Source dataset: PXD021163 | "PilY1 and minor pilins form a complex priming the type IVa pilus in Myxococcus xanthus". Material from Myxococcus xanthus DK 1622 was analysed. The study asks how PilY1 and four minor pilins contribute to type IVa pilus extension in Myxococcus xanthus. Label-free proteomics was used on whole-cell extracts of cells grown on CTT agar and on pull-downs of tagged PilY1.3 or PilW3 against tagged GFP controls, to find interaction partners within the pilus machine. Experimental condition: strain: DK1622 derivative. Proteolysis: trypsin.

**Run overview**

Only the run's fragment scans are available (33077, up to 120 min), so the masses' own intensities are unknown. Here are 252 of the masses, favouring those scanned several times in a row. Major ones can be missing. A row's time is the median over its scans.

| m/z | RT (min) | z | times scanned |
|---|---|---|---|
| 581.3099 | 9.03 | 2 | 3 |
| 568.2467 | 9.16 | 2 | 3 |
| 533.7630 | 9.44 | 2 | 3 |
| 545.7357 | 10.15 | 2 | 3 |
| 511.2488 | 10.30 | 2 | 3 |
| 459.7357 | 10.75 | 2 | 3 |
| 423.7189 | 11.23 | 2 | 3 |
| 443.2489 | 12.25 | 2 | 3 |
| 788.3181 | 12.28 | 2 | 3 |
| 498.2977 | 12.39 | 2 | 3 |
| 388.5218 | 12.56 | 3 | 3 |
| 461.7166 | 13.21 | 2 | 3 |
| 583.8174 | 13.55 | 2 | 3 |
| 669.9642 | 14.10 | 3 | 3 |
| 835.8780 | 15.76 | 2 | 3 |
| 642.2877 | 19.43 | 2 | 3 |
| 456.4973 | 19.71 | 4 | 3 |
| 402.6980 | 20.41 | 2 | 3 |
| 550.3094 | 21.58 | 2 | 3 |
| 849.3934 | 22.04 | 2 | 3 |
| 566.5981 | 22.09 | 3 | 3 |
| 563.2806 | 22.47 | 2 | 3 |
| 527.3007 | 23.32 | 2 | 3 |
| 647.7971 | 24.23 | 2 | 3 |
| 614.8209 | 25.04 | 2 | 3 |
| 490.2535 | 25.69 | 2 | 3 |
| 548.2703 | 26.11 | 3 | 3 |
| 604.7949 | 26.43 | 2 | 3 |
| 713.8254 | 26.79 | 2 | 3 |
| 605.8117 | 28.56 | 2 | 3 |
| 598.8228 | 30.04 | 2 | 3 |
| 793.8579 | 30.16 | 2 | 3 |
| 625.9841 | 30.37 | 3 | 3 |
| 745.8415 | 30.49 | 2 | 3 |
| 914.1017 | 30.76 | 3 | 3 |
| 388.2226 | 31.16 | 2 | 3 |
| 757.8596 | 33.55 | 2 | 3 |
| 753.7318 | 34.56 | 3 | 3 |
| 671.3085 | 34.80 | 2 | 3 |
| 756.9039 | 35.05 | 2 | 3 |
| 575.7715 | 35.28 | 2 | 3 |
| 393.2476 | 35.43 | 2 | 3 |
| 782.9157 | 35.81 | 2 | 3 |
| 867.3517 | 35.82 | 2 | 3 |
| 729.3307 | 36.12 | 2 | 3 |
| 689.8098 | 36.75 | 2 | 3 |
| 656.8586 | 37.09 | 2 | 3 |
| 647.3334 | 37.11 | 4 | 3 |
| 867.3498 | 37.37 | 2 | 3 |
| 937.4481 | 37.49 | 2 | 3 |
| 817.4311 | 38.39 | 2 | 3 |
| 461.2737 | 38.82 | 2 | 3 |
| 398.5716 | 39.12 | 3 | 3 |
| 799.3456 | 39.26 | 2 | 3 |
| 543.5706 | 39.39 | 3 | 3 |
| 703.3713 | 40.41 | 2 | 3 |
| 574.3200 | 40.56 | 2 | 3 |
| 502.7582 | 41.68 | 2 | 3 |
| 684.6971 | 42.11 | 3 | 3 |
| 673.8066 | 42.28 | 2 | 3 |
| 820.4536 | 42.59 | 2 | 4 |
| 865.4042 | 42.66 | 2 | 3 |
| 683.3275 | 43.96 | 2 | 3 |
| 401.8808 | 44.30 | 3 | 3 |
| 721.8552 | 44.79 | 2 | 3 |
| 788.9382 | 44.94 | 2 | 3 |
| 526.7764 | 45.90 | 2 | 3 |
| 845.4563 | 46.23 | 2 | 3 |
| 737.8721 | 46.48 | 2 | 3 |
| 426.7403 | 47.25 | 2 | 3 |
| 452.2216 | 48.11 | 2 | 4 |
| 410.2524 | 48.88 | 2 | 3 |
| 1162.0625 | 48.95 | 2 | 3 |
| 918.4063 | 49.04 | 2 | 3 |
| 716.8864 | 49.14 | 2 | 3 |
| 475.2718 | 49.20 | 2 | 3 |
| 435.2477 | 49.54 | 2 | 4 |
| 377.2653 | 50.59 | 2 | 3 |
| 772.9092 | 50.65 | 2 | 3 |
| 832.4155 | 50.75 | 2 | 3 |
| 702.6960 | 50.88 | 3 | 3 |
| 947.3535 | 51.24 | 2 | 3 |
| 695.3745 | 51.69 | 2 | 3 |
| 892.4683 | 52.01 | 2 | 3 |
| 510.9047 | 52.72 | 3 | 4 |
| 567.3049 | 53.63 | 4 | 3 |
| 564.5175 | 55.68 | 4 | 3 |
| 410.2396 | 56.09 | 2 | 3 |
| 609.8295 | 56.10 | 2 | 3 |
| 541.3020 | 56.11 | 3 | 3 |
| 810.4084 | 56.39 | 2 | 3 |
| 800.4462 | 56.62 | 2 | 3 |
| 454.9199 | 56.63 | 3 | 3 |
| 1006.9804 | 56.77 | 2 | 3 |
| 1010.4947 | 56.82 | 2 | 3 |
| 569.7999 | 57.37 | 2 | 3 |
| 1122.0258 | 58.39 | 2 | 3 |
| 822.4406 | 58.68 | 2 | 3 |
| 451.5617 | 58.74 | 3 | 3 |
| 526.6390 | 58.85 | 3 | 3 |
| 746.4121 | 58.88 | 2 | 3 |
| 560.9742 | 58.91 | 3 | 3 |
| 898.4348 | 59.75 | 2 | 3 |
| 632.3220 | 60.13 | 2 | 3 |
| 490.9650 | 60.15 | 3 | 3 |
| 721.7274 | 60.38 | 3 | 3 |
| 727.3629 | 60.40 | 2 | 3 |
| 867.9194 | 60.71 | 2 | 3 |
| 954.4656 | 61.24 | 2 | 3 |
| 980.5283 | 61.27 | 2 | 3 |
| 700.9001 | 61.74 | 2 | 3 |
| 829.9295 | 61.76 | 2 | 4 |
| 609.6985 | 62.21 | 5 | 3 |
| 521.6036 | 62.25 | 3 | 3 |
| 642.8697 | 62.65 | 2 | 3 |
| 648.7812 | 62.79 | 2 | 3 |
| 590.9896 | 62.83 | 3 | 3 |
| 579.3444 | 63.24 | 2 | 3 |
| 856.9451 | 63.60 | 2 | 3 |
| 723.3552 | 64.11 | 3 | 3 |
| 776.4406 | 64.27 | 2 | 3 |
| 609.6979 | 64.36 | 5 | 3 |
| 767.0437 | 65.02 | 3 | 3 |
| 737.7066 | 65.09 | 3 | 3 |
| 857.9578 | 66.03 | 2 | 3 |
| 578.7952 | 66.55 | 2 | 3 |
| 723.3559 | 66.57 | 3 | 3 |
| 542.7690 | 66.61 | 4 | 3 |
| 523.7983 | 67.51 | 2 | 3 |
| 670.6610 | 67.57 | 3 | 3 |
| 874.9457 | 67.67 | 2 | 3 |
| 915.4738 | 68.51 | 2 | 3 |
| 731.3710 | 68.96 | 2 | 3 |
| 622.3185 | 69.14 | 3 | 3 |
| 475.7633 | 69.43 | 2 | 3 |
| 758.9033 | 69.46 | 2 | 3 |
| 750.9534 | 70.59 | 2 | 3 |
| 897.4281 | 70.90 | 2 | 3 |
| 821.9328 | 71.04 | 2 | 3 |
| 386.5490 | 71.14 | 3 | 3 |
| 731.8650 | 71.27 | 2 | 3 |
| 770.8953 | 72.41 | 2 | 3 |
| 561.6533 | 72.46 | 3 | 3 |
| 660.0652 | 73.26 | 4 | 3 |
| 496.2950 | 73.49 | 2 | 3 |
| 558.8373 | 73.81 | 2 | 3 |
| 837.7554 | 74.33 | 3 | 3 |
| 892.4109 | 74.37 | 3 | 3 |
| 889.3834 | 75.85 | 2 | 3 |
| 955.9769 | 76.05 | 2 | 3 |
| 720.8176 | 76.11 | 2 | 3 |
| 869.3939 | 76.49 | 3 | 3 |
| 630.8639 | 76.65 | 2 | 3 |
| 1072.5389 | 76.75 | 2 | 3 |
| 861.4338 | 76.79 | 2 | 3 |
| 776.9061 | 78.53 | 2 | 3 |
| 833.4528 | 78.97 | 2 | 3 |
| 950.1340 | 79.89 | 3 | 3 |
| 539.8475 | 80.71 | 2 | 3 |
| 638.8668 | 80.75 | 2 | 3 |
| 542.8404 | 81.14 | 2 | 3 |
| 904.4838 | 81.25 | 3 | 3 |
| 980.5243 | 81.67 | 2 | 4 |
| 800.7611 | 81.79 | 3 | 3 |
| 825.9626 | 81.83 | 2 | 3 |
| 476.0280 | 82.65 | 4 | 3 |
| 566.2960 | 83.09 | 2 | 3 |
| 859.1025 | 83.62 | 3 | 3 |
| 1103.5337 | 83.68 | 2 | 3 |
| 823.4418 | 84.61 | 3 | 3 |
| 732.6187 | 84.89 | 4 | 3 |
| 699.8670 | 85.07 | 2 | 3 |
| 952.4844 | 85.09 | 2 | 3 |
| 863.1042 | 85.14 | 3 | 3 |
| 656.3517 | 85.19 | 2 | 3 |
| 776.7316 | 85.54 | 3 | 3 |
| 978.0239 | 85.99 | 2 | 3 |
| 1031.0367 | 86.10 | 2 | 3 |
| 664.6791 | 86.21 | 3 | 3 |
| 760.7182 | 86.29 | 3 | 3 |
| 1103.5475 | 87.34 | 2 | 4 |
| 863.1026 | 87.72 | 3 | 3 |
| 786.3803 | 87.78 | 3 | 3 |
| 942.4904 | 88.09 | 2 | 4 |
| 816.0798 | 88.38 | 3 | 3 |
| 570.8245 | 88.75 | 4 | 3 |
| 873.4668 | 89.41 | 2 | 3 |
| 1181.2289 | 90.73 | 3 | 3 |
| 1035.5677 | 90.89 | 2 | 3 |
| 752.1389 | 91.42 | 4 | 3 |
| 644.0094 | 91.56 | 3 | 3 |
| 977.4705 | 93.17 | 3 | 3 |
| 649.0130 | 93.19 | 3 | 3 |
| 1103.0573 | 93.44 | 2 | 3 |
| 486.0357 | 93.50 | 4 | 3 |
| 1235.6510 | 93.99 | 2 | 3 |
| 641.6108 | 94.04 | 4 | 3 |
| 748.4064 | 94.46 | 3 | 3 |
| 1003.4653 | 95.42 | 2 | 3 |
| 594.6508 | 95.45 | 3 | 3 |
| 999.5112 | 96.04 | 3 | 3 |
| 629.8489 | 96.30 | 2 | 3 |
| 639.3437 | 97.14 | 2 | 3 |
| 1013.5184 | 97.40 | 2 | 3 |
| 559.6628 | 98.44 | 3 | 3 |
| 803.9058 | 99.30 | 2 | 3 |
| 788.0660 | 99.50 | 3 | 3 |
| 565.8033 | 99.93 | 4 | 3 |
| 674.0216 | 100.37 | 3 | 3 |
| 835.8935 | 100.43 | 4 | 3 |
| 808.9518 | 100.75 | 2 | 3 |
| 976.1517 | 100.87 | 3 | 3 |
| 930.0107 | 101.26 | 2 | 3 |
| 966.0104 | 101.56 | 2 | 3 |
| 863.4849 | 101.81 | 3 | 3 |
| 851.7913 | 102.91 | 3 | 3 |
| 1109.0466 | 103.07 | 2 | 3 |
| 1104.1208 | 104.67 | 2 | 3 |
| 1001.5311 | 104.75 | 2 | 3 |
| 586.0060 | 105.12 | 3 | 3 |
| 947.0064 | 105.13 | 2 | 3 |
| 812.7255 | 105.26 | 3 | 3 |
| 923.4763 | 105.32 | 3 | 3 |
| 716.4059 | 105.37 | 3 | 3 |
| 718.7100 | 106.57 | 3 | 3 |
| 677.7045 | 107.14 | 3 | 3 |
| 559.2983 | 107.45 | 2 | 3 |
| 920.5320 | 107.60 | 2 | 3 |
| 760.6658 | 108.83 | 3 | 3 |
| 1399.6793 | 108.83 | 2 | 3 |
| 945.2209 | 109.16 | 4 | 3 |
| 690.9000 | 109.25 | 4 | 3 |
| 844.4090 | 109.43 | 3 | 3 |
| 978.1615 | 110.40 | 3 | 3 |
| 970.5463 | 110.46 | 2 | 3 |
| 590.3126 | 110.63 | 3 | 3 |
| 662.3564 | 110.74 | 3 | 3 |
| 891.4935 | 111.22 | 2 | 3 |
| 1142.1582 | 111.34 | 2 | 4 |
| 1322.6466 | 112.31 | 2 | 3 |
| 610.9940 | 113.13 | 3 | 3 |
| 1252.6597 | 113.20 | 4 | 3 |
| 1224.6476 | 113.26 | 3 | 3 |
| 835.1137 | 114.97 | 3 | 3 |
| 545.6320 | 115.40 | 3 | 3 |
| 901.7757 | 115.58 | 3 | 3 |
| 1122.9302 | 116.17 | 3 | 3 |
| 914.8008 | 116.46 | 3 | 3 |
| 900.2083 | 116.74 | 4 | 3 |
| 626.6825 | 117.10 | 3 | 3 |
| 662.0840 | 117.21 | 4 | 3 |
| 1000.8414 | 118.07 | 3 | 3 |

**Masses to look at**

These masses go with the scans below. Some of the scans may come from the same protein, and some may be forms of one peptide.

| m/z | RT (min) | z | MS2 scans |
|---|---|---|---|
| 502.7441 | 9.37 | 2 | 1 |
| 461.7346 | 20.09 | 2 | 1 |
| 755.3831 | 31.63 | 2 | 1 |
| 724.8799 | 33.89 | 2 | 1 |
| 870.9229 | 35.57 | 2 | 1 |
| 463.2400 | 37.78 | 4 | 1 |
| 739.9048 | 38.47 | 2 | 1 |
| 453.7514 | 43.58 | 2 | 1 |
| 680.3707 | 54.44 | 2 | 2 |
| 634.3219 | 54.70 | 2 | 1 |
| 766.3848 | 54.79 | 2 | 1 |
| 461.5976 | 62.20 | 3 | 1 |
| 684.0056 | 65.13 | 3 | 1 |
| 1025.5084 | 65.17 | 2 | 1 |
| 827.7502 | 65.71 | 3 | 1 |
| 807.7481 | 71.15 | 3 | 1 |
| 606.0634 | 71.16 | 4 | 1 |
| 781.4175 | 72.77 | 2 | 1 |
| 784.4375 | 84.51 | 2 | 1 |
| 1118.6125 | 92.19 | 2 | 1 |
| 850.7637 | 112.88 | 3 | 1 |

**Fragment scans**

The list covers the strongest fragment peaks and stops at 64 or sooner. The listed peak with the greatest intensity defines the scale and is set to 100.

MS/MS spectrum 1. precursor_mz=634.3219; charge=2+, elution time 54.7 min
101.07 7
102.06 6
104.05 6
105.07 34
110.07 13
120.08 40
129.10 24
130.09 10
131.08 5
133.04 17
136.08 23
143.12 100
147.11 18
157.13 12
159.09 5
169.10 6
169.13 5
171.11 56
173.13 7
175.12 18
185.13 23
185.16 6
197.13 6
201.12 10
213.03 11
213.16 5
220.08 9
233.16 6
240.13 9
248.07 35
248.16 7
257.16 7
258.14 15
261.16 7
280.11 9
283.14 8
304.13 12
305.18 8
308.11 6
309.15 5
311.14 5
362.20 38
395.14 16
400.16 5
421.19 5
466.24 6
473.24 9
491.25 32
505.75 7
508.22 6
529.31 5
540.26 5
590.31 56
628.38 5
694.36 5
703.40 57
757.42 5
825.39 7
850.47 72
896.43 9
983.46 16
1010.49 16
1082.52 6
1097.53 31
Best match: GLSC[+57.0215]FIVEGGTK
Assignment confidence: secure, 99%
Source protein: Cyclohex-1-ene-1-carbonyl-CoA dehydrogenase (acdA, Q1D5U6)
Interpreted peaks:
m/z 147.11: y1
m/z 248.16: y2
m/z 305.18: y3
m/z 362.20: y4
m/z 491.25: y5
m/z 590.31: y6
m/z 703.40: y7
m/z 850.47: y8
m/z 1010.49: y9
m/z 505.75: y9++
m/z 1097.53: y10
m/z 171.11: b2
m/z 258.14: b3
m/z 129.10: y1-H2O
m/z 130.09: y1-NH3
m/z 473.24: y5-H2O
m/z 540.26: y10-H2O++
m/z 240.13: b3-H2O
m/z 400.16: b4-H2O
m/z 143.12: a2
m/z 173.13: int. LS-CO
m/z 185.16: int. IV-CO
m/z 201.12: int. LS
m/z 213.16: int. IV
m/z 220.08: int. SC[+57.0215]-CO
m/z 233.16: int. FI-CO
m/z 248.07: int. SC[+57.0215]
m/z 261.16: int. FI
m/z 280.11: int. C[+57.0215]F-CO
m/z 308.11: int. C[+57.0215]F
m/z 395.14: int. SC[+57.0215]F
m/z 421.19: int. C[+57.0215]FI
m/z 508.22: int. LSC[+57.0215]F
m/z 102.06: imm. E
m/z 120.08: imm. F
m/z 133.04: imm. C(cam)

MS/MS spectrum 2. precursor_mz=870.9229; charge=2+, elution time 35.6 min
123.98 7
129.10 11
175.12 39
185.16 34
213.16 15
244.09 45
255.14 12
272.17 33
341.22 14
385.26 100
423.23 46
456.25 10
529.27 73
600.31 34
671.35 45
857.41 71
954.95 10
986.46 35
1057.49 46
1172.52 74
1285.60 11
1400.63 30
Best match: LVQDLDAEGEAAPQER
Assignment confidence: secure, 99%
Source protein: RNA polymerase sigma-70 factor, ECF subfamily (MXAN_5506, Q1D124)
Interpreted peaks:
m/z 175.12: y1
m/z 529.27: y4
m/z 600.31: y5
m/z 671.35: y6
m/z 857.41: y8
m/z 986.46: y9
m/z 1057.49: y10
m/z 1172.52: y11
m/z 1285.60: y12
m/z 1400.63: y13
m/z 213.16: b2
m/z 341.22: b3
m/z 456.25: b4
m/z 185.16: a2
m/z 244.09: int. QD

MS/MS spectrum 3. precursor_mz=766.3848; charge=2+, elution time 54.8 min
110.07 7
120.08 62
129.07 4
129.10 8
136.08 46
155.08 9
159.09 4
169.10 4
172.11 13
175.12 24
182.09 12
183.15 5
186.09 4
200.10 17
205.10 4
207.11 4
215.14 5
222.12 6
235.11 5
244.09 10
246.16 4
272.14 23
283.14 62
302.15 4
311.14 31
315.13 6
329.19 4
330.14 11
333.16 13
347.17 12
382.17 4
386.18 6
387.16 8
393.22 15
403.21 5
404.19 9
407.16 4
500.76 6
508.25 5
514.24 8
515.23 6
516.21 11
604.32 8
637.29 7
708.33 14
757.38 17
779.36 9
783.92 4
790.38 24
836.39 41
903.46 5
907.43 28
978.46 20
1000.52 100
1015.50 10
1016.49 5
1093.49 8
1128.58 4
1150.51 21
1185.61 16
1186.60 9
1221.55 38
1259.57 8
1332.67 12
Best match: QAFGQPIGEFQGPR
Assignment confidence: secure, 99%
Source protein: Cyclohex-1-ene-1-carbonyl-CoA dehydrogenase (acdA, Q1D5U6)
Interpreted peaks:
m/z 175.12: y1
m/z 329.19: y3
m/z 604.32: y5
m/z 790.38: y7
m/z 903.46: y8
m/z 1000.52: y9
m/z 500.76: y9++
m/z 1128.58: y10
m/z 1185.61: y11
m/z 1332.67: y12
m/z 200.10: b2
m/z 347.17: b3
m/z 404.19: b4
m/z 182.09: b2-H2O
m/z 330.14: b3-NH3
m/z 386.18: b4-H2O
m/z 387.16: b4-NH3
m/z 514.24: b5-H2O
m/z 515.23: b5-NH3
m/z 172.11: a2
m/z 757.38: prec-H2O++
m/z 155.08: int. GP
m/z 186.09: int. GQ
m/z 205.10: int. FG
m/z 333.16: int. FGQ
m/z 120.08: imm. F

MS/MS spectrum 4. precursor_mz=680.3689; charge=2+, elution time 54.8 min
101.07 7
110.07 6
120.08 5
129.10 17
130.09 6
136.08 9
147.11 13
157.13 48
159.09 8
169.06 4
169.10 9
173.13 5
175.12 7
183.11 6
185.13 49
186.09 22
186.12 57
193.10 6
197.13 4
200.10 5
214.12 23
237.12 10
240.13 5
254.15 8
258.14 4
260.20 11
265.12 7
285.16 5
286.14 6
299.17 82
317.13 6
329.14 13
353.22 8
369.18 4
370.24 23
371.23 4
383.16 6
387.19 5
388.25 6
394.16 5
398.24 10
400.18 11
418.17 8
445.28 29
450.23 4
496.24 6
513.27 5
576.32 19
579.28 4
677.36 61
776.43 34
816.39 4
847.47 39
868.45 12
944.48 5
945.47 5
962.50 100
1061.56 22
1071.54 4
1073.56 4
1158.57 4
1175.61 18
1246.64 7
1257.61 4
Best match: LANVDAVTMGQLK
Assignment confidence: secure, 99%
Source protein: P/Homo B domain-containing protein (MXAN_2851, Q1D8G1)
Interpreted peaks:
m/z 147.11: y1
m/z 260.20: y2
m/z 388.25: y3
m/z 445.28: y4
m/z 576.32: y5
m/z 677.36: y6
m/z 776.43: y7
m/z 847.47: y8
m/z 962.50: y9
m/z 1061.56: y10
m/z 1175.61: y11
m/z 1246.64: y12
m/z 185.13: b2
m/z 299.17: b3
m/z 398.24: b4
m/z 513.27: b5
m/z 129.10: y1-H2O
m/z 130.09: y1-NH3
m/z 370.24: y3-H2O
m/z 371.23: y3-NH3
m/z 944.48: y9-H2O
m/z 945.47: y9-NH3
m/z 496.24: b5-NH3
m/z 157.13: a2
m/z 186.09: int. AN
m/z 186.12: int. NV-CO
m/z 214.12: int. NV
m/z 286.14: int. VDA
m/z 317.13: int. MGQ
m/z 329.14: int. NVD
m/z 387.19: int. DAVT
m/z 400.18: int. ANVD
m/z 418.17: int. TMGQ
m/z 101.07: imm. Q

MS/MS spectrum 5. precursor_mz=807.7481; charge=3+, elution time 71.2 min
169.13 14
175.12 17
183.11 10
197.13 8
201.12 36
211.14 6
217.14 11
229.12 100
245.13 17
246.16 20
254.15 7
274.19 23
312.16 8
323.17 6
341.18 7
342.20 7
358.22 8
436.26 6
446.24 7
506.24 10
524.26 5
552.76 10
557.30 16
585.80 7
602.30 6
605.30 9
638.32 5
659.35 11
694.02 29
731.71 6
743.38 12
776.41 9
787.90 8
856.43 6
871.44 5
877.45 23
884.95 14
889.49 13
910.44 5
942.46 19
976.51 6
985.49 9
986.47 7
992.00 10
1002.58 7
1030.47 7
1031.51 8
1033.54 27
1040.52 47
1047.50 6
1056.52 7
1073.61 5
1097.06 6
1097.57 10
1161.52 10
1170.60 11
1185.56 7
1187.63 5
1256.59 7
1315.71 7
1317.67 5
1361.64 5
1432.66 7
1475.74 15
Best match: VELPVDGHVGTFHGVAFNVAEAR
Assignment confidence: secure, 99%
Source protein: P/Homo B domain-containing protein (MXAN_2851, Q1D8G1)
Interpreted peaks:
m/z 175.12: y1
m/z 246.16: y2
m/z 446.24: y4
m/z 659.35: y6
m/z 877.45: y8
m/z 1033.54: y10
m/z 1170.60: y11
m/z 585.80: y11++
m/z 1317.67: y12
m/z 1475.74: y14
m/z 787.90: y15++
m/z 856.43: y16++
m/z 884.95: y17++
m/z 942.46: y18++
m/z 992.00: y19++
m/z 1040.52: y20++
m/z 694.02: y20+++
m/z 1097.06: y21++
m/z 731.71: y21+++
m/z 229.12: b2
m/z 342.20: b3
m/z 1031.51: y20-H2O++
m/z 201.12: a2
m/z 169.13: int. PV-CO
m/z 197.13: int. PV
m/z 211.14: int. LP
m/z 312.16: int. PVD
m/z 506.24: int. PVDGH
m/z 605.30: int. PVDGHV
m/z 1097.57: y21++ M+1
Likely also present: MLLAEANQWPADVR, charge 2, m/z 807.41; its peaks: b2 245.13, y2 274.19, b3 358.22, y5 557.30, y6 743.38, y7 871.44, y9 1056.52, y10 1185.56, y11 1256.59

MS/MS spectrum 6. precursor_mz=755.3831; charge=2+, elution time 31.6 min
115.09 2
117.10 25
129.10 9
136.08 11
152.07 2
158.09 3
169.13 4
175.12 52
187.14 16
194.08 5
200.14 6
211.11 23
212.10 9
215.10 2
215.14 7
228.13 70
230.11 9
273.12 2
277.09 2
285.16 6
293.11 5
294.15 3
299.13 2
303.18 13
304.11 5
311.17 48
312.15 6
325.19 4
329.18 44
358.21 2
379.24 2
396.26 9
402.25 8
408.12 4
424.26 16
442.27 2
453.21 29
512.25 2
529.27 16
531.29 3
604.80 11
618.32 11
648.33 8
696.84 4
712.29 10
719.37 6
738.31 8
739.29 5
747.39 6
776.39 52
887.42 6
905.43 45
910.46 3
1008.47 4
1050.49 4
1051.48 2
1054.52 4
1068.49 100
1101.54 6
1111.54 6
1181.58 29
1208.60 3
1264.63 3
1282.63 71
Best match: VQTIYEGTSEVQR
Assignment confidence: secure, 99%
Source protein: Cyclohex-1-ene-1-carbonyl-CoA dehydrogenase (acdA, Q1D5U6)
Interpreted peaks:
m/z 175.12: y1
m/z 303.18: y2
m/z 402.25: y3
m/z 531.29: y4
m/z 618.32: y5
m/z 719.37: y6
m/z 776.39: y7
m/z 905.43: y8
m/z 1068.49: y9
m/z 1181.58: y10
m/z 1282.63: y11
m/z 228.13: b2
m/z 329.18: b3
m/z 442.27: b4
m/z 158.09: y1-NH3
m/z 887.42: y8-H2O
m/z 696.84: y12-H2O++
m/z 211.11: b2-NH3
m/z 311.17: b3-H2O
m/z 312.15: b3-NH3
m/z 424.26: b4-H2O
m/z 200.14: a2
m/z 187.14: int. TI-CO
m/z 212.10: int. QT-H2O
m/z 215.14: int. TI
m/z 230.11: int. QT
m/z 293.11: int. YE
m/z 136.08: imm. Y
Likely also present: VDSPGGSYVASDTVR, charge 2, m/z 755.36; its peaks: b2 215.10, y6 648.33, y7 747.39, y8 910.46, y10 1054.52, y11 1111.54, y12 1208.60

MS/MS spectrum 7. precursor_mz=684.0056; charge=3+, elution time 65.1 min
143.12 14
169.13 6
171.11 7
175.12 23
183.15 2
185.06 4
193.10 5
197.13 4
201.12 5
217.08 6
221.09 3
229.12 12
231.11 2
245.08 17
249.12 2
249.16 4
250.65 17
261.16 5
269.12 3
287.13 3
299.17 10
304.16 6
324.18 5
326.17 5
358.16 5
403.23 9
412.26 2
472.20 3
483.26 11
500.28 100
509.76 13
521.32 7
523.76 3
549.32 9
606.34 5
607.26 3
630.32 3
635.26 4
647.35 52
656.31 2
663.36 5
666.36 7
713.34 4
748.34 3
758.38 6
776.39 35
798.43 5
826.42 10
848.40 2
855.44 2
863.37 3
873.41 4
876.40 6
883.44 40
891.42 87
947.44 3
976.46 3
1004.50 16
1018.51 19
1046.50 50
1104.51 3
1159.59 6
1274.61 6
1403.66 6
Best match: AVQLHGGYGYIDEFPVER
Assignment confidence: secure, 99%
Source protein: Cyclohex-1-ene-1-carbonyl-CoA dehydrogenase (acdA, Q1D5U6)
Interpreted peaks:
m/z 175.12: y1
m/z 304.16: y2
m/z 403.23: y3
m/z 500.28: y4
m/z 250.65: y4++
m/z 647.35: y5
m/z 324.18: y5++
m/z 776.39: y6
m/z 891.42: y7
m/z 1004.50: y8
m/z 171.11: b2
m/z 299.17: b3
m/z 412.26: b4
m/z 549.32: b5
m/z 606.34: b6
m/z 663.36: b7
m/z 826.42: b8
m/z 883.44: b9
m/z 1046.50: b10
m/z 523.76: b10++
m/z 1159.59: b11
m/z 1274.61: b12
m/z 1403.66: b13
m/z 287.13: y2-NH3
m/z 483.26: y4-NH3
m/z 630.32: y5-NH3
m/z 758.38: y6-H2O
m/z 873.41: y7-H2O
m/z 143.12: a2
m/z 521.32: a5
m/z 798.43: a8
m/z 855.44: a9
m/z 1018.51: a10
m/z 169.13: int. PV-CO
m/z 193.10: int. GY-CO
m/z 197.13: int. PV
m/z 201.12: int. ID-CO
m/z 217.08: int. DE-CO
m/z 221.09: int. GY
m/z 229.12: int. ID
m/z 245.08: int. DE
m/z 326.17: int. PVE
m/z 358.16: int. IDE

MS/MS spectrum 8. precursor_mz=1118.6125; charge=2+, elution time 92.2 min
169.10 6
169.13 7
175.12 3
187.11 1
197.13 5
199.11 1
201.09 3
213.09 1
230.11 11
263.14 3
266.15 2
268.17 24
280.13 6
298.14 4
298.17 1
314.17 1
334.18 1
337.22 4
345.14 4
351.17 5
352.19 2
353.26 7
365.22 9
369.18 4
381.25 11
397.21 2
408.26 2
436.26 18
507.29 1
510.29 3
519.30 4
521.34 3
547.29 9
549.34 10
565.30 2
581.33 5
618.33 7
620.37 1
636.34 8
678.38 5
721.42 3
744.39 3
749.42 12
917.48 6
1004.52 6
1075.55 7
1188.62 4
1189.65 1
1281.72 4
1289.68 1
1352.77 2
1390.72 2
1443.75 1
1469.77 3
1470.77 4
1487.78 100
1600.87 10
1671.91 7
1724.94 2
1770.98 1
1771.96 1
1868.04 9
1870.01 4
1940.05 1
Best match: EAPAPVAIPTTLASPTTGSWLR
Assignment confidence: probable, 90%
Source protein: Membrane protein (MXAN_4075, Q1D520)
Interpreted peaks:
m/z 175.12: y1
m/z 618.33: y5
m/z 917.48: y8
m/z 1004.52: y9
m/z 1075.55: y10
m/z 1188.62: y11
m/z 1289.68: y12
m/z 1390.72: y13
m/z 1487.78: y14
m/z 744.39: y14++
m/z 1600.87: y15
m/z 1671.91: y16
m/z 1770.98: y17
m/z 1868.04: y18
m/z 201.09: b2
m/z 298.14: b3
m/z 369.18: b4
m/z 565.30: b6
m/z 636.34: b7
m/z 749.42: b8
m/z 1469.77: y14-H2O
m/z 1470.77: y14-NH3
m/z 280.13: b3-H2O
m/z 351.17: b4-H2O
m/z 547.29: b6-H2O
m/z 721.42: a8
m/z 169.10: int. AP
m/z 169.13: int. PV-CO
m/z 197.13: int. PV
m/z 199.11: int. PT
m/z 266.15: int. PAP
m/z 268.17: int. APV
m/z 365.22: int. PAPV
m/z 381.25: int. PVAI
m/z 436.26: int. PAPVA
m/z 549.34: int. PAPVAI

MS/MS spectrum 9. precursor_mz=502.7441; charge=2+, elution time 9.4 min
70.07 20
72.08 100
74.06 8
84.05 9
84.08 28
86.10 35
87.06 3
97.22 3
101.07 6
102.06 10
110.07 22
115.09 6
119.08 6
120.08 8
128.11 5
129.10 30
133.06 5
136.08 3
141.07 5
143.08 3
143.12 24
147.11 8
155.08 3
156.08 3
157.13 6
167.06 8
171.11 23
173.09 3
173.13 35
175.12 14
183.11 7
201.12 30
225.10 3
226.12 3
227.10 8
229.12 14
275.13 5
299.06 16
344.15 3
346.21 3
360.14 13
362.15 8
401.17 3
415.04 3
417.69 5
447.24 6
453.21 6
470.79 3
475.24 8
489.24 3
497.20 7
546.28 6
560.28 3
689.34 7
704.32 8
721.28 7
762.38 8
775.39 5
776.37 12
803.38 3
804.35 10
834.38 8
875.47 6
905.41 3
Best match: VALSHHPED
Assignment confidence: secure, 98%
Source protein: Glyoxalase family protein (MXAN_4437, Q1D415)
Interpreted peaks:
m/z 360.14: y3
m/z 497.20: y4
m/z 721.28: y6
m/z 834.38: y7
m/z 417.69: y7++
m/z 905.41: y8
m/z 453.21: y8++
m/z 171.11: b2
m/z 143.12: a2
m/z 344.15: int. SHH-H2O
m/z 362.15: int. SHH
m/z 475.24: int. LSHH
m/z 70.07: imm. P
m/z 72.08: imm. V
m/z 84.05: imm. E-H2O
m/z 86.10: imm. L/I
m/z 102.06: imm. E
m/z 110.07: imm. H

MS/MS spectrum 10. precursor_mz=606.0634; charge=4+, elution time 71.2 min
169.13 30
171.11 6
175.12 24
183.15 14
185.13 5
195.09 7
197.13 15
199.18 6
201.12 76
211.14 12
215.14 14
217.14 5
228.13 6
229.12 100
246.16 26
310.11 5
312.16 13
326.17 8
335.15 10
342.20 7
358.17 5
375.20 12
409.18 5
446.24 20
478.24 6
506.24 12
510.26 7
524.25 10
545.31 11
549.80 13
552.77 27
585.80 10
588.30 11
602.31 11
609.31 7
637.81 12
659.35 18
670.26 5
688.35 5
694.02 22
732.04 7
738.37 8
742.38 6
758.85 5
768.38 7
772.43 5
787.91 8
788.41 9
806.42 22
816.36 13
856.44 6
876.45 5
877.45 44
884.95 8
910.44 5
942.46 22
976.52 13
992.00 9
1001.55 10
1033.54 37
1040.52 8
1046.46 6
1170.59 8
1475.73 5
Same neutral mass as scan 5, at another charge and at about the same time. The peaks in common include that scan's y14, y15++, y16++, y17++, y18++, y19++, y20++ and y20+++.
Best match: VELPVDGHVGTFHGVAFNVAEAR
Assignment confidence: secure, 99%
Source protein: P/Homo B domain-containing protein (MXAN_2851, Q1D8G1)
Interpreted peaks:
m/z 175.12: y1
m/z 246.16: y2
m/z 375.20: y3
m/z 446.24: y4
m/z 545.31: y5
m/z 659.35: y6
m/z 806.42: y7
m/z 877.45: y8
m/z 976.52: y9
m/z 1033.54: y10
m/z 1170.59: y11
m/z 585.80: y11++
m/z 1475.73: y14
m/z 738.37: y14++
m/z 787.91: y15++
m/z 856.44: y16++
m/z 884.95: y17++
m/z 942.46: y18++
m/z 992.00: y19++
m/z 1040.52: y20++
m/z 694.02: y20+++
m/z 229.12: b2
m/z 342.20: b3
m/z 588.30: b17+++
m/z 358.17: y3-NH3
m/z 788.41: y7-H2O
m/z 201.12: a2
m/z 169.13: int. PV-CO
m/z 171.11: int. VA
m/z 183.15: int. LP-CO
m/z 195.09: int. GH
m/z 197.13: int. PV
m/z 211.14: int. LP
m/z 228.13: int. GVA
m/z 310.11: int. DGH
m/z 312.16: int. PVD
m/z 409.18: int. VDGH
m/z 506.24: int. PVDGH

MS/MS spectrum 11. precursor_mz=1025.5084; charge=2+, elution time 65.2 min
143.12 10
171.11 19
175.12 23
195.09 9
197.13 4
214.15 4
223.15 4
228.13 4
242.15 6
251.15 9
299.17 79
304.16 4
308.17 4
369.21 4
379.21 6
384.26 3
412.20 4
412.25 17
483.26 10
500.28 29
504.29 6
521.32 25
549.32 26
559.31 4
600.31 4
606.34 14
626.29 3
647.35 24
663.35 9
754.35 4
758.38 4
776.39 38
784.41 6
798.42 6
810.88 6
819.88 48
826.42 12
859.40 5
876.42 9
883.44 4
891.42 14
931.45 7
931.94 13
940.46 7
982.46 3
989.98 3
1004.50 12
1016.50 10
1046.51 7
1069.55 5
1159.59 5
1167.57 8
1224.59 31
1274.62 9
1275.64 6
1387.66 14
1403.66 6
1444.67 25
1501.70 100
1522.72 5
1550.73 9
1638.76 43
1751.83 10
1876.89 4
Same neutral mass as scan 7, in a different charge state and at about the same time. Recurring here: scan 7's b13, y1, y2, y4, y5, y6, y7 and y8.
Best match: AVQLHGGYGYIDEFPVER
Assignment confidence: secure, 99%
Source protein: Cyclohex-1-ene-1-carbonyl-CoA dehydrogenase (acdA, Q1D5U6)
Interpreted peaks:
m/z 175.12: y1
m/z 304.16: y2
m/z 500.28: y4
m/z 647.35: y5
m/z 776.39: y6
m/z 891.42: y7
m/z 1004.50: y8
m/z 1167.57: y9
m/z 1224.59: y10
m/z 1387.66: y11
m/z 1444.67: y12
m/z 1501.70: y13
m/z 1638.76: y14
m/z 819.88: y14++
m/z 1751.83: y15
m/z 876.42: y15++
m/z 940.46: y16++
m/z 989.98: y17++
m/z 171.11: b2
m/z 299.17: b3
m/z 412.25: b4
m/z 549.32: b5
m/z 606.34: b6
m/z 663.35: b7
m/z 826.42: b8
m/z 883.44: b9
m/z 1046.51: b10
m/z 1159.59: b11
m/z 1274.62: b12
m/z 1403.66: b13
m/z 1550.73: b14
m/z 483.26: y4-NH3
m/z 758.38: y6-H2O
m/z 810.88: y14-H2O++
m/z 931.45: y16-H2O++
m/z 931.94: y16-NH3++
m/z 143.12: a2
m/z 384.26: a4
m/z 521.32: a5
m/z 798.42: a8
m/z 1016.50: prec-H2O++
m/z 195.09: int. HG
m/z 197.13: int. PV
m/z 214.15: int. QL-CO
m/z 223.15: int. LH-CO
m/z 228.13: int. VQ
m/z 242.15: int. QL
m/z 251.15: int. LH
m/z 308.17: int. LHG
m/z 379.21: int. QLH

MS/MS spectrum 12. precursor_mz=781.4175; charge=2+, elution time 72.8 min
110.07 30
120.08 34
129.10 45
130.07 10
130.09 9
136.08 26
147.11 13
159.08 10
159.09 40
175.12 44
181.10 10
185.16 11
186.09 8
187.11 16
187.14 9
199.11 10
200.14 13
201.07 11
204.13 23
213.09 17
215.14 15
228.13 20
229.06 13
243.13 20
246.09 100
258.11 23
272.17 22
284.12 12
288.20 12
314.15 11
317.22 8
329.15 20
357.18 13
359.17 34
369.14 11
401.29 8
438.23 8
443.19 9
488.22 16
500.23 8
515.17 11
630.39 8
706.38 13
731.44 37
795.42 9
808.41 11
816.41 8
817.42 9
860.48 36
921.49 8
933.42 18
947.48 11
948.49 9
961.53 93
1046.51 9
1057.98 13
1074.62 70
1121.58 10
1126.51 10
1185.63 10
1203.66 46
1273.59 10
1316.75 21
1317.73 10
Best match: MNLELTETQTLIR
Assignment confidence: secure, 99%
Source protein: Cyclohex-1-ene-1-carbonyl-CoA dehydrogenase (acdA, Q1D5U6)
Interpreted peaks:
m/z 175.12: y1
m/z 288.20: y2
m/z 401.29: y3
m/z 630.39: y5
m/z 731.44: y6
m/z 860.48: y7
m/z 961.53: y8
m/z 1074.62: y9
m/z 1203.66: y10
m/z 1316.75: y11
m/z 246.09: b2
m/z 359.17: b3
m/z 488.22: b4
m/z 229.06: b2-NH3
m/z 187.14: int. LT-CO
m/z 200.14: int. NL-CO
m/z 215.14: int. LT
m/z 228.13: int. NL
m/z 243.13: int. LE
m/z 357.18: int. NLE

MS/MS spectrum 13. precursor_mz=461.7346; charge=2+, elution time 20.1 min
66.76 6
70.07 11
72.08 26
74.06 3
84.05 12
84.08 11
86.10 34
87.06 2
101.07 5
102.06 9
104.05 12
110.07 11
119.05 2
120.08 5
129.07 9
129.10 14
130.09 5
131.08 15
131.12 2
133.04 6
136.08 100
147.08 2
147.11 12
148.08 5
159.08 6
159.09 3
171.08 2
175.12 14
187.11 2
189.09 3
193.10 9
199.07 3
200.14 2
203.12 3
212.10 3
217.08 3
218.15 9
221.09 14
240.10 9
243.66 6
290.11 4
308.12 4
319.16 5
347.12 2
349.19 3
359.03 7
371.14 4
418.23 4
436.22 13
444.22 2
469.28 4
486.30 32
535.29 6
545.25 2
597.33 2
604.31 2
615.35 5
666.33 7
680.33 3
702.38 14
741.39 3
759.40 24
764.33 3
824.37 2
Best match: YGSEPTLR
Assignment confidence: secure, 99%
Source protein: Membrane protein (MXAN_4075, Q1D520)
Interpreted peaks:
m/z 175.12: y1
m/z 486.30: y4
m/z 243.66: y4++
m/z 615.35: y5
m/z 702.38: y6
m/z 759.40: y7
m/z 221.09: b2
m/z 308.12: b3
m/z 469.28: y4-NH3
m/z 597.33: y5-H2O
m/z 741.39: y7-H2O
m/z 290.11: b3-H2O
m/z 193.10: a2
m/z 189.09: int. SE-CO
m/z 199.07: int. SE-H2O
m/z 217.08: int. SE
m/z 70.07: imm. P
m/z 74.06: imm. T
m/z 84.05: imm. E-H2O
m/z 86.10: imm. L/I
m/z 102.06: imm. E
m/z 136.08: imm. Y
Likely also present: EQMVSMAK, charge 2, m/z 462.22; its peaks: y1 147.11, y2 218.15, y3 349.19, y4 436.22, y5 535.29, y6 666.33

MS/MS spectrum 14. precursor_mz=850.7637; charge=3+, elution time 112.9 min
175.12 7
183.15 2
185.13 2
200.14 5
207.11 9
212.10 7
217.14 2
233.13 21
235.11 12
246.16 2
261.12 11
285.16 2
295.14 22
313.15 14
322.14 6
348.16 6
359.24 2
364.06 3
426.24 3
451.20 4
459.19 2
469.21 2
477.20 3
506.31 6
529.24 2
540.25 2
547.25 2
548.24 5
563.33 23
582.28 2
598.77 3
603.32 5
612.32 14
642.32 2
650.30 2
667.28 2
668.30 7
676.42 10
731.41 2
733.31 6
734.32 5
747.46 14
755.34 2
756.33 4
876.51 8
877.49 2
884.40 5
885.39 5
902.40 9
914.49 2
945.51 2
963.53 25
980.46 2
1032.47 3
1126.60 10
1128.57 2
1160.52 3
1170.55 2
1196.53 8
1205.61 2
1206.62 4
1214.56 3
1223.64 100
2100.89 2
Best match: YASFAQSFPNTIPYSEALGFIAR
Assignment confidence: secure, 99%
Source protein: Membrane protein (MXAN_4075, Q1D520)
Interpreted peaks:
m/z 175.12: y1
m/z 246.16: y2
m/z 359.24: y3
m/z 506.31: y4
m/z 563.33: y5
m/z 676.42: y6
m/z 747.46: y7
m/z 876.51: y8
m/z 963.53: y9
m/z 1126.60: y10
m/z 1223.64: y11
m/z 612.32: y11++
m/z 235.11: b2
m/z 322.14: b3
m/z 469.21: b4
m/z 540.25: b5
m/z 668.30: b6
m/z 755.34: b7
m/z 902.40: b8
m/z 1214.56: b11
m/z 945.51: y9-H2O
m/z 1205.61: y11-H2O
m/z 1206.62: y11-NH3
m/z 603.32: y11-H2O++
m/z 451.20: b4-H2O
m/z 650.30: b6-H2O
m/z 884.40: b8-H2O
m/z 885.39: b8-NH3
m/z 1196.53: b11-H2O
m/z 207.11: a2
m/z 185.13: int. AL
m/z 212.10: int. PN
m/z 233.13: int. PY-CO
m/z 261.12: int. PY
m/z 295.14: int. PNT-H2O
m/z 313.15: int. PNT
m/z 348.16: int. PYS
m/z 426.24: int. PNTI
m/z 548.24: int. PYSEA

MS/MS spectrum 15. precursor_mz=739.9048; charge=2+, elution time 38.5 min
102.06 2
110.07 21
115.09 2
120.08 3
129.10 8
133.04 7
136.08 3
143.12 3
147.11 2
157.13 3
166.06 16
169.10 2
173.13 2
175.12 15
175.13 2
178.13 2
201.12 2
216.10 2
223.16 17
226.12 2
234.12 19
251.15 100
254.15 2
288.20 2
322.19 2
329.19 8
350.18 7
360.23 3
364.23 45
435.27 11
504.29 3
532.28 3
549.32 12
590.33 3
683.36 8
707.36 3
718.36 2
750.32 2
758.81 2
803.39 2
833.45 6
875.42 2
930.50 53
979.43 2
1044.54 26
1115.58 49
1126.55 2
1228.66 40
Best match: LHIANPSGVGSGTLR
Assignment confidence: secure, 99%
Source protein: P/Homo B domain-containing protein (MXAN_2851, Q1D8G1)
Interpreted peaks:
m/z 175.12: y1
m/z 288.20: y2
m/z 590.33: y6
m/z 833.45: y9
m/z 930.50: y10
m/z 1044.54: y11
m/z 1115.58: y12
m/z 1228.66: y13
m/z 683.36: y14++
m/z 251.15: b2
m/z 364.23: b3
m/z 435.27: b4
m/z 549.32: b5
m/z 223.16: a2
m/z 322.19: int. HIA
m/z 110.07: imm. H

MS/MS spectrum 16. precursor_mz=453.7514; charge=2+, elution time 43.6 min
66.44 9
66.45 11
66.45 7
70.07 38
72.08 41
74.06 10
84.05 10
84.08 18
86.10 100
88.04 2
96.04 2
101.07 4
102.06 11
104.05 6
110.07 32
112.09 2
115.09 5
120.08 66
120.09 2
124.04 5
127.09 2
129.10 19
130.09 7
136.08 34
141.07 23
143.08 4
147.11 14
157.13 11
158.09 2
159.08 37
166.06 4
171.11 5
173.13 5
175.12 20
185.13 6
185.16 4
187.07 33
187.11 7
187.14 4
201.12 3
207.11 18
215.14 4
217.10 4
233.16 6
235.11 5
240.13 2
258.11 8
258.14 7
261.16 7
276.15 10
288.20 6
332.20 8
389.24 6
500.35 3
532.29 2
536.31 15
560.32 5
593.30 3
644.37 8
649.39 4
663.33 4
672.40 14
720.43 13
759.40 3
Best match: GEAIFLEK
Assignment confidence: secure, 99%
Source protein: Membrane protein (MXAN_4075, Q1D520)
Interpreted peaks:
m/z 147.11: y1
m/z 276.15: y2
m/z 389.24: y3
m/z 536.31: y4
m/z 649.39: y5
m/z 720.43: y6
m/z 187.07: b2
m/z 258.11: b3
m/z 129.10: y1-H2O
m/z 130.09: y1-NH3
m/z 258.14: y2-H2O
m/z 159.08: a2
m/z 157.13: int. AI-CO
m/z 185.13: int. AI
m/z 233.16: int. IF-CO
m/z 261.16: int. IF
m/z 332.20: int. AIF
m/z 84.05: imm. E-H2O
m/z 84.08: imm. K-NH3
m/z 86.10: imm. L/I
m/z 102.06: imm. E
m/z 120.08: imm. F

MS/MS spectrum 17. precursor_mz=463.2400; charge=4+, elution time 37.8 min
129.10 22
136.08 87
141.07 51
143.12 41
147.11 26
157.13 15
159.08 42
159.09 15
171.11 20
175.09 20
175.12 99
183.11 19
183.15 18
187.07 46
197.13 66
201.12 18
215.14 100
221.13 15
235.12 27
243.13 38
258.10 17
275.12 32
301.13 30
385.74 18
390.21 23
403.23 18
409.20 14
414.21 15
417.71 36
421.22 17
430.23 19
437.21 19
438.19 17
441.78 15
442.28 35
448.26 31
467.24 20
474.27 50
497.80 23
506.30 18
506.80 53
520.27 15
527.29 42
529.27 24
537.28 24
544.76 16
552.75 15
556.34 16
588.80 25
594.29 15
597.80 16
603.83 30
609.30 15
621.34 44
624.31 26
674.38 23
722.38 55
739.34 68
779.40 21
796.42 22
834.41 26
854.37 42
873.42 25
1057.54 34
Best match: LEIYHHPTHTFALDR
Assignment confidence: secure, 99%
Source protein: Membrane protein (MXAN_4075, Q1D520)
Interpreted peaks:
m/z 175.12: y1
m/z 403.23: y3
m/z 474.27: y4
m/z 621.34: y5
m/z 722.38: y6
m/z 430.23: y7++
m/z 1057.54: y9
m/z 529.27: y9++
m/z 597.80: y10++
m/z 243.13: b2
m/z 421.22: y7-H2O++
m/z 520.27: y9-H2O++
m/z 588.80: y10-H2O++
m/z 215.14: a2
m/z 414.21: int. IYH
m/z 437.21: int. PTHT
m/z 438.19: int. YHH
m/z 136.08: imm. Y

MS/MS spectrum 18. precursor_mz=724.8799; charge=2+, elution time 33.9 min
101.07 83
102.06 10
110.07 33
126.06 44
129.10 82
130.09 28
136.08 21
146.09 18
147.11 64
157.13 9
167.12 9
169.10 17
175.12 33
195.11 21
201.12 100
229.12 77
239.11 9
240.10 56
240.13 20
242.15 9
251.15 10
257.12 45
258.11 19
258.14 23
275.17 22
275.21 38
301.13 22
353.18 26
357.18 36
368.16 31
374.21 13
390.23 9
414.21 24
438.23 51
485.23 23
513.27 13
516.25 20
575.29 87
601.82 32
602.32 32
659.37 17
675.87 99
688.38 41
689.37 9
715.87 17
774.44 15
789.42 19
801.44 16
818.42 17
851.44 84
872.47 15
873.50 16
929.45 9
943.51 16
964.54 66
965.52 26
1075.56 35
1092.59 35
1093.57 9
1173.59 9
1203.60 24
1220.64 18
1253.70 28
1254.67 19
Best match: VEQQLYIHYQK
Assignment confidence: secure, 99%
Source protein: Membrane protein (MXAN_4075, Q1D520)
Interpreted peaks:
m/z 147.11: y1
m/z 275.17: y2
m/z 438.23: y3
m/z 575.29: y4
m/z 688.38: y5
m/z 851.44: y6
m/z 964.54: y7
m/z 1092.59: y8
m/z 1220.64: y9
m/z 229.12: b2
m/z 357.18: b3
m/z 485.23: b4
m/z 129.10: y1-H2O
m/z 130.09: y1-NH3
m/z 258.14: y2-NH3
m/z 1075.56: y8-NH3
m/z 602.32: y9-NH3++
m/z 201.12: a2
m/z 715.87: prec-H2O++
m/z 240.10: int. EQ-H2O
m/z 242.15: int. QL
m/z 251.15: int. IH
m/z 257.12: int. QQ
m/z 258.11: int. EQ
m/z 301.13: int. HY
m/z 414.21: int. YIH
m/z 101.07: imm. Q
m/z 102.06: imm. E
m/z 110.07: imm. H
m/z 136.08: imm. Y

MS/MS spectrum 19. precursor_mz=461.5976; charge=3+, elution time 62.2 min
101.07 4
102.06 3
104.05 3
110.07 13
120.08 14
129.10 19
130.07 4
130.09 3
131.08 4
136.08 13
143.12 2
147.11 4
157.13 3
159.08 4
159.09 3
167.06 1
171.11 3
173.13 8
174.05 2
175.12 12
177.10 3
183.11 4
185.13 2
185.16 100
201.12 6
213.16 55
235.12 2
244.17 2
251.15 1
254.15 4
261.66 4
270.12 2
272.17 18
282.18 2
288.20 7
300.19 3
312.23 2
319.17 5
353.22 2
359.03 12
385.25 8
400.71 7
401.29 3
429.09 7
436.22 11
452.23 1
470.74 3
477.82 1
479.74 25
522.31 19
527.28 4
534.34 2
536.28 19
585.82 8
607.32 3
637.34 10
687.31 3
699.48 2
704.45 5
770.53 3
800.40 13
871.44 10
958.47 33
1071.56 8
Best match: VLVLSAYDHLPR
Assignment confidence: secure, 99%
Source protein: HNH endonuclease domain protein (MXAN_3347, Q1D728)
Interpreted peaks:
m/z 175.12: y1
m/z 272.17: y2
m/z 385.25: y3
m/z 522.31: y4
m/z 261.66: y4++
m/z 637.34: y5
m/z 319.17: y5++
m/z 800.40: y6
m/z 400.71: y6++
m/z 871.44: y7
m/z 436.22: y7++
m/z 958.47: y8
m/z 479.74: y8++
m/z 1071.56: y9
m/z 536.28: y9++
m/z 585.82: y10++
m/z 213.16: b2
m/z 312.23: b3
m/z 470.74: y8-H2O++
m/z 527.28: y9-H2O++
m/z 185.16: a2
m/z 131.08: int. SA-CO
m/z 159.08: int. SA
m/z 173.13: int. LS-CO
m/z 183.11: int. LS-H2O
m/z 201.12: int. LS
m/z 251.15: int. HL
m/z 282.18: int. VLS-H2O
m/z 300.19: int. VLS
m/z 110.07: imm. H
m/z 136.08: imm. Y

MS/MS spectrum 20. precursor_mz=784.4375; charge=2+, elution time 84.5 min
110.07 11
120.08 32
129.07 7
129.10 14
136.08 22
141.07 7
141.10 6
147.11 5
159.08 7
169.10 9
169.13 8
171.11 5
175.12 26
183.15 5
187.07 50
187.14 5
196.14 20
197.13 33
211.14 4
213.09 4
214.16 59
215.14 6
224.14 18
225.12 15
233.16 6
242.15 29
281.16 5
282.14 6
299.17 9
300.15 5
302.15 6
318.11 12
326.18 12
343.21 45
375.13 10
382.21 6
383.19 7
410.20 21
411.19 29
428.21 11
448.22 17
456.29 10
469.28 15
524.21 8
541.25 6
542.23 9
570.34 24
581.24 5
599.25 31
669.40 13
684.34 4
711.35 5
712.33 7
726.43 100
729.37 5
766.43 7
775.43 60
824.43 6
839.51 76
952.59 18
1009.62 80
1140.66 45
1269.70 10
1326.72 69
Best match: QLGEMGLLGVNLPAR
Assignment confidence: secure, 99%
Source protein: Cyclohex-1-ene-1-carbonyl-CoA dehydrogenase (acdA, Q1D5U6)
Interpreted peaks:
m/z 175.12: y1
m/z 343.21: y3
m/z 456.29: y4
m/z 570.34: y5
m/z 669.40: y6
m/z 726.43: y7
m/z 839.51: y8
m/z 952.59: y9
m/z 1009.62: y10
m/z 1140.66: y11
m/z 1269.70: y12
m/z 1326.72: y13
m/z 242.15: b2
m/z 299.17: b3
m/z 428.21: b4
m/z 326.18: y3-NH3
m/z 224.14: b2-H2O
m/z 225.12: b2-NH3
m/z 281.16: b3-H2O
m/z 282.14: b3-NH3
m/z 410.20: b4-H2O
m/z 411.19: b4-NH3
m/z 541.25: b5-H2O
m/z 542.23: b5-NH3
m/z 599.25: b6-NH3
m/z 711.35: b7-H2O
m/z 712.33: b7-NH3
m/z 824.43: b8-H2O
m/z 214.16: a2
m/z 775.43: prec-H2O++
m/z 141.10: int. PA-CO
m/z 159.08: int. GE-CO
m/z 169.10: int. PA
m/z 171.11: int. LG
m/z 183.15: int. LP-CO
m/z 187.07: int. GE
m/z 211.14: int. LP
m/z 300.15: int. LGE
m/z 302.15: int. MGL
m/z 318.11: int. GEM
m/z 375.13: int. GEMG

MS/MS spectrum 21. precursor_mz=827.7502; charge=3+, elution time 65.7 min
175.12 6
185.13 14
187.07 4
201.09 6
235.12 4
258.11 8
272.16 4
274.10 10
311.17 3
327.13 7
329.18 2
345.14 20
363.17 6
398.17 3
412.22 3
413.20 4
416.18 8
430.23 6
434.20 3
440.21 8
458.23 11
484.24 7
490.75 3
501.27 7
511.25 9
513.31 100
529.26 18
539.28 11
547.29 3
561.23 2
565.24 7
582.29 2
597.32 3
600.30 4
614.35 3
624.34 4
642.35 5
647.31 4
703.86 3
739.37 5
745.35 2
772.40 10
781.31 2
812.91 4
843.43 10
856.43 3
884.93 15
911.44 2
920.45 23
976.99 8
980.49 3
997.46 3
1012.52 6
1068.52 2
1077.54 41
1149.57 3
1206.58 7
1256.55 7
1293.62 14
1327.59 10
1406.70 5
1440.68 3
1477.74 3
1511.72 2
Best match: LASGEAIAGSFALSEPHAGSDPGALR
Assignment confidence: secure, 99%
Source protein: Cyclohex-1-ene-1-carbonyl-CoA dehydrogenase (acdA, Q1D5U6)
Interpreted peaks:
m/z 175.12: y1
m/z 513.31: y5
m/z 772.40: y8
m/z 843.43: y9
m/z 980.49: y10
m/z 490.75: y10++
m/z 1077.54: y11
m/z 539.28: y11++
m/z 1206.58: y12
m/z 1293.62: y13
m/z 647.31: y13++
m/z 1406.70: y14
m/z 703.86: y14++
m/z 1477.74: y15
m/z 739.37: y15++
m/z 812.91: y16++
m/z 856.43: y17++
m/z 884.93: y18++
m/z 920.45: y19++
m/z 976.99: y20++
m/z 1012.52: y21++
m/z 185.13: b2
m/z 272.16: b3
m/z 329.18: b4
m/z 458.23: b5
m/z 529.26: b6
m/z 642.35: b7
m/z 911.44: y19-H2O++
m/z 1068.52: y22-NH3++
m/z 311.17: b4-H2O
m/z 440.21: b5-H2O
m/z 511.25: b6-H2O
m/z 624.34: b7-H2O
m/z 430.23: a5
m/z 501.27: a6
m/z 614.35: a7
m/z 187.07: int. GE
m/z 201.09: int. EA
m/z 235.12: int. PH
m/z 258.11: int. GEA
m/z 274.10: int. SGE
m/z 345.14: int. ASGE
m/z 363.17: int. AGSF
m/z 565.24: int. PHAGSD

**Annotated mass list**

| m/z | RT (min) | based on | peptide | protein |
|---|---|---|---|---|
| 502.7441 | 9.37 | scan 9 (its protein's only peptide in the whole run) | VALSHHPED | Glyoxalase family protein (Q1D415) (rests on one peptide) |
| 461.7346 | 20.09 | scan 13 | YGSEPTLR | Membrane protein (Q1D520) |
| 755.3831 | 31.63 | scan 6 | VQTIYEGTSEVQR | acdA |
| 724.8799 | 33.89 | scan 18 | VEQQLYIHYQK | Membrane protein (Q1D520) |
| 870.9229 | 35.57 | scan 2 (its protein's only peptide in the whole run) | LVQDLDAEGEAAPQER | RNA polymerase sigma-70 factor, ECF subfamily (Q1D124) (rests on one peptide) |
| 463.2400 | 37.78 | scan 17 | LEIYHHPTHTFALDR | Membrane protein (Q1D520) |
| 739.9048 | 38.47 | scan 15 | LHIANPSGVGSGTLR | P/Homo B domain-containing protein (Q1D8G1) |
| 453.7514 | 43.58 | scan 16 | GEAIFLEK | Membrane protein (Q1D520) |
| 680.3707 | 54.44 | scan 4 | LANVDAVTMGQLK | P/Homo B domain-containing protein (Q1D8G1) |
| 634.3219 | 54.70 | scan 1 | GLSC[+57.0215]FIVEGGTK | acdA |
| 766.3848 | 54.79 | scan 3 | QAFGQPIGEFQGPR | acdA |
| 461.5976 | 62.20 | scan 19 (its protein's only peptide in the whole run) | VLVLSAYDHLPR | HNH endonuclease domain protein (Q1D728) (rests on one peptide) |
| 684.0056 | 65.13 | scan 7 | AVQLHGGYGYIDEFPVER | acdA |
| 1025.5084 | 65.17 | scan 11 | AVQLHGGYGYIDEFPVER | acdA |
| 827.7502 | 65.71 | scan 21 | LASGEAIAGSFALSEPHAGSDPGALR | acdA |
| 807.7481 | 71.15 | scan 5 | VELPVDGHVGTFHGVAFNVAEAR | P/Homo B domain-containing protein (Q1D8G1) |
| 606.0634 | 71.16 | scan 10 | VELPVDGHVGTFHGVAFNVAEAR | P/Homo B domain-containing protein (Q1D8G1) |
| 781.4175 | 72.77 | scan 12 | MNLELTETQTLIR | acdA |
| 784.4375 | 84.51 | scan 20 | QLGEMGLLGVNLPAR | acdA |
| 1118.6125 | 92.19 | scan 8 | EAPAPVAIPTTLASPTTGSWLR | Membrane protein (Q1D520) |
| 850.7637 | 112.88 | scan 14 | YASFAQSFPNTIPYSEALGFIAR | Membrane protein (Q1D520) |

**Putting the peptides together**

- Scans 1, 3, 6, 7, 11, 12, 20 and 21: 7 peptides of Cyclohex-1-ene-1-carbonyl-CoA dehydrogenase (acdA, Q1D5U6). These scans cover residues 1-13, 44-58, 113-138, 179-190, 268-281, 333-350 and 357-369 of its 381 residues.
- Scans 4, 5, 10 and 15: 3 peptides of P/Homo B domain-containing protein (MXAN_2851, Q1D8G1). These scans cover residues 187-209, 252-264 and 439-453 of its 464 residues.
- Scans 8, 13, 14, 16, 17 and 18: 6 peptides of Membrane protein (MXAN_4075, Q1D520). These scans cover residues 284-305, 501-508, 849-863, 895-917, 1007-1017 and 1138-1145 of its 1200 residues.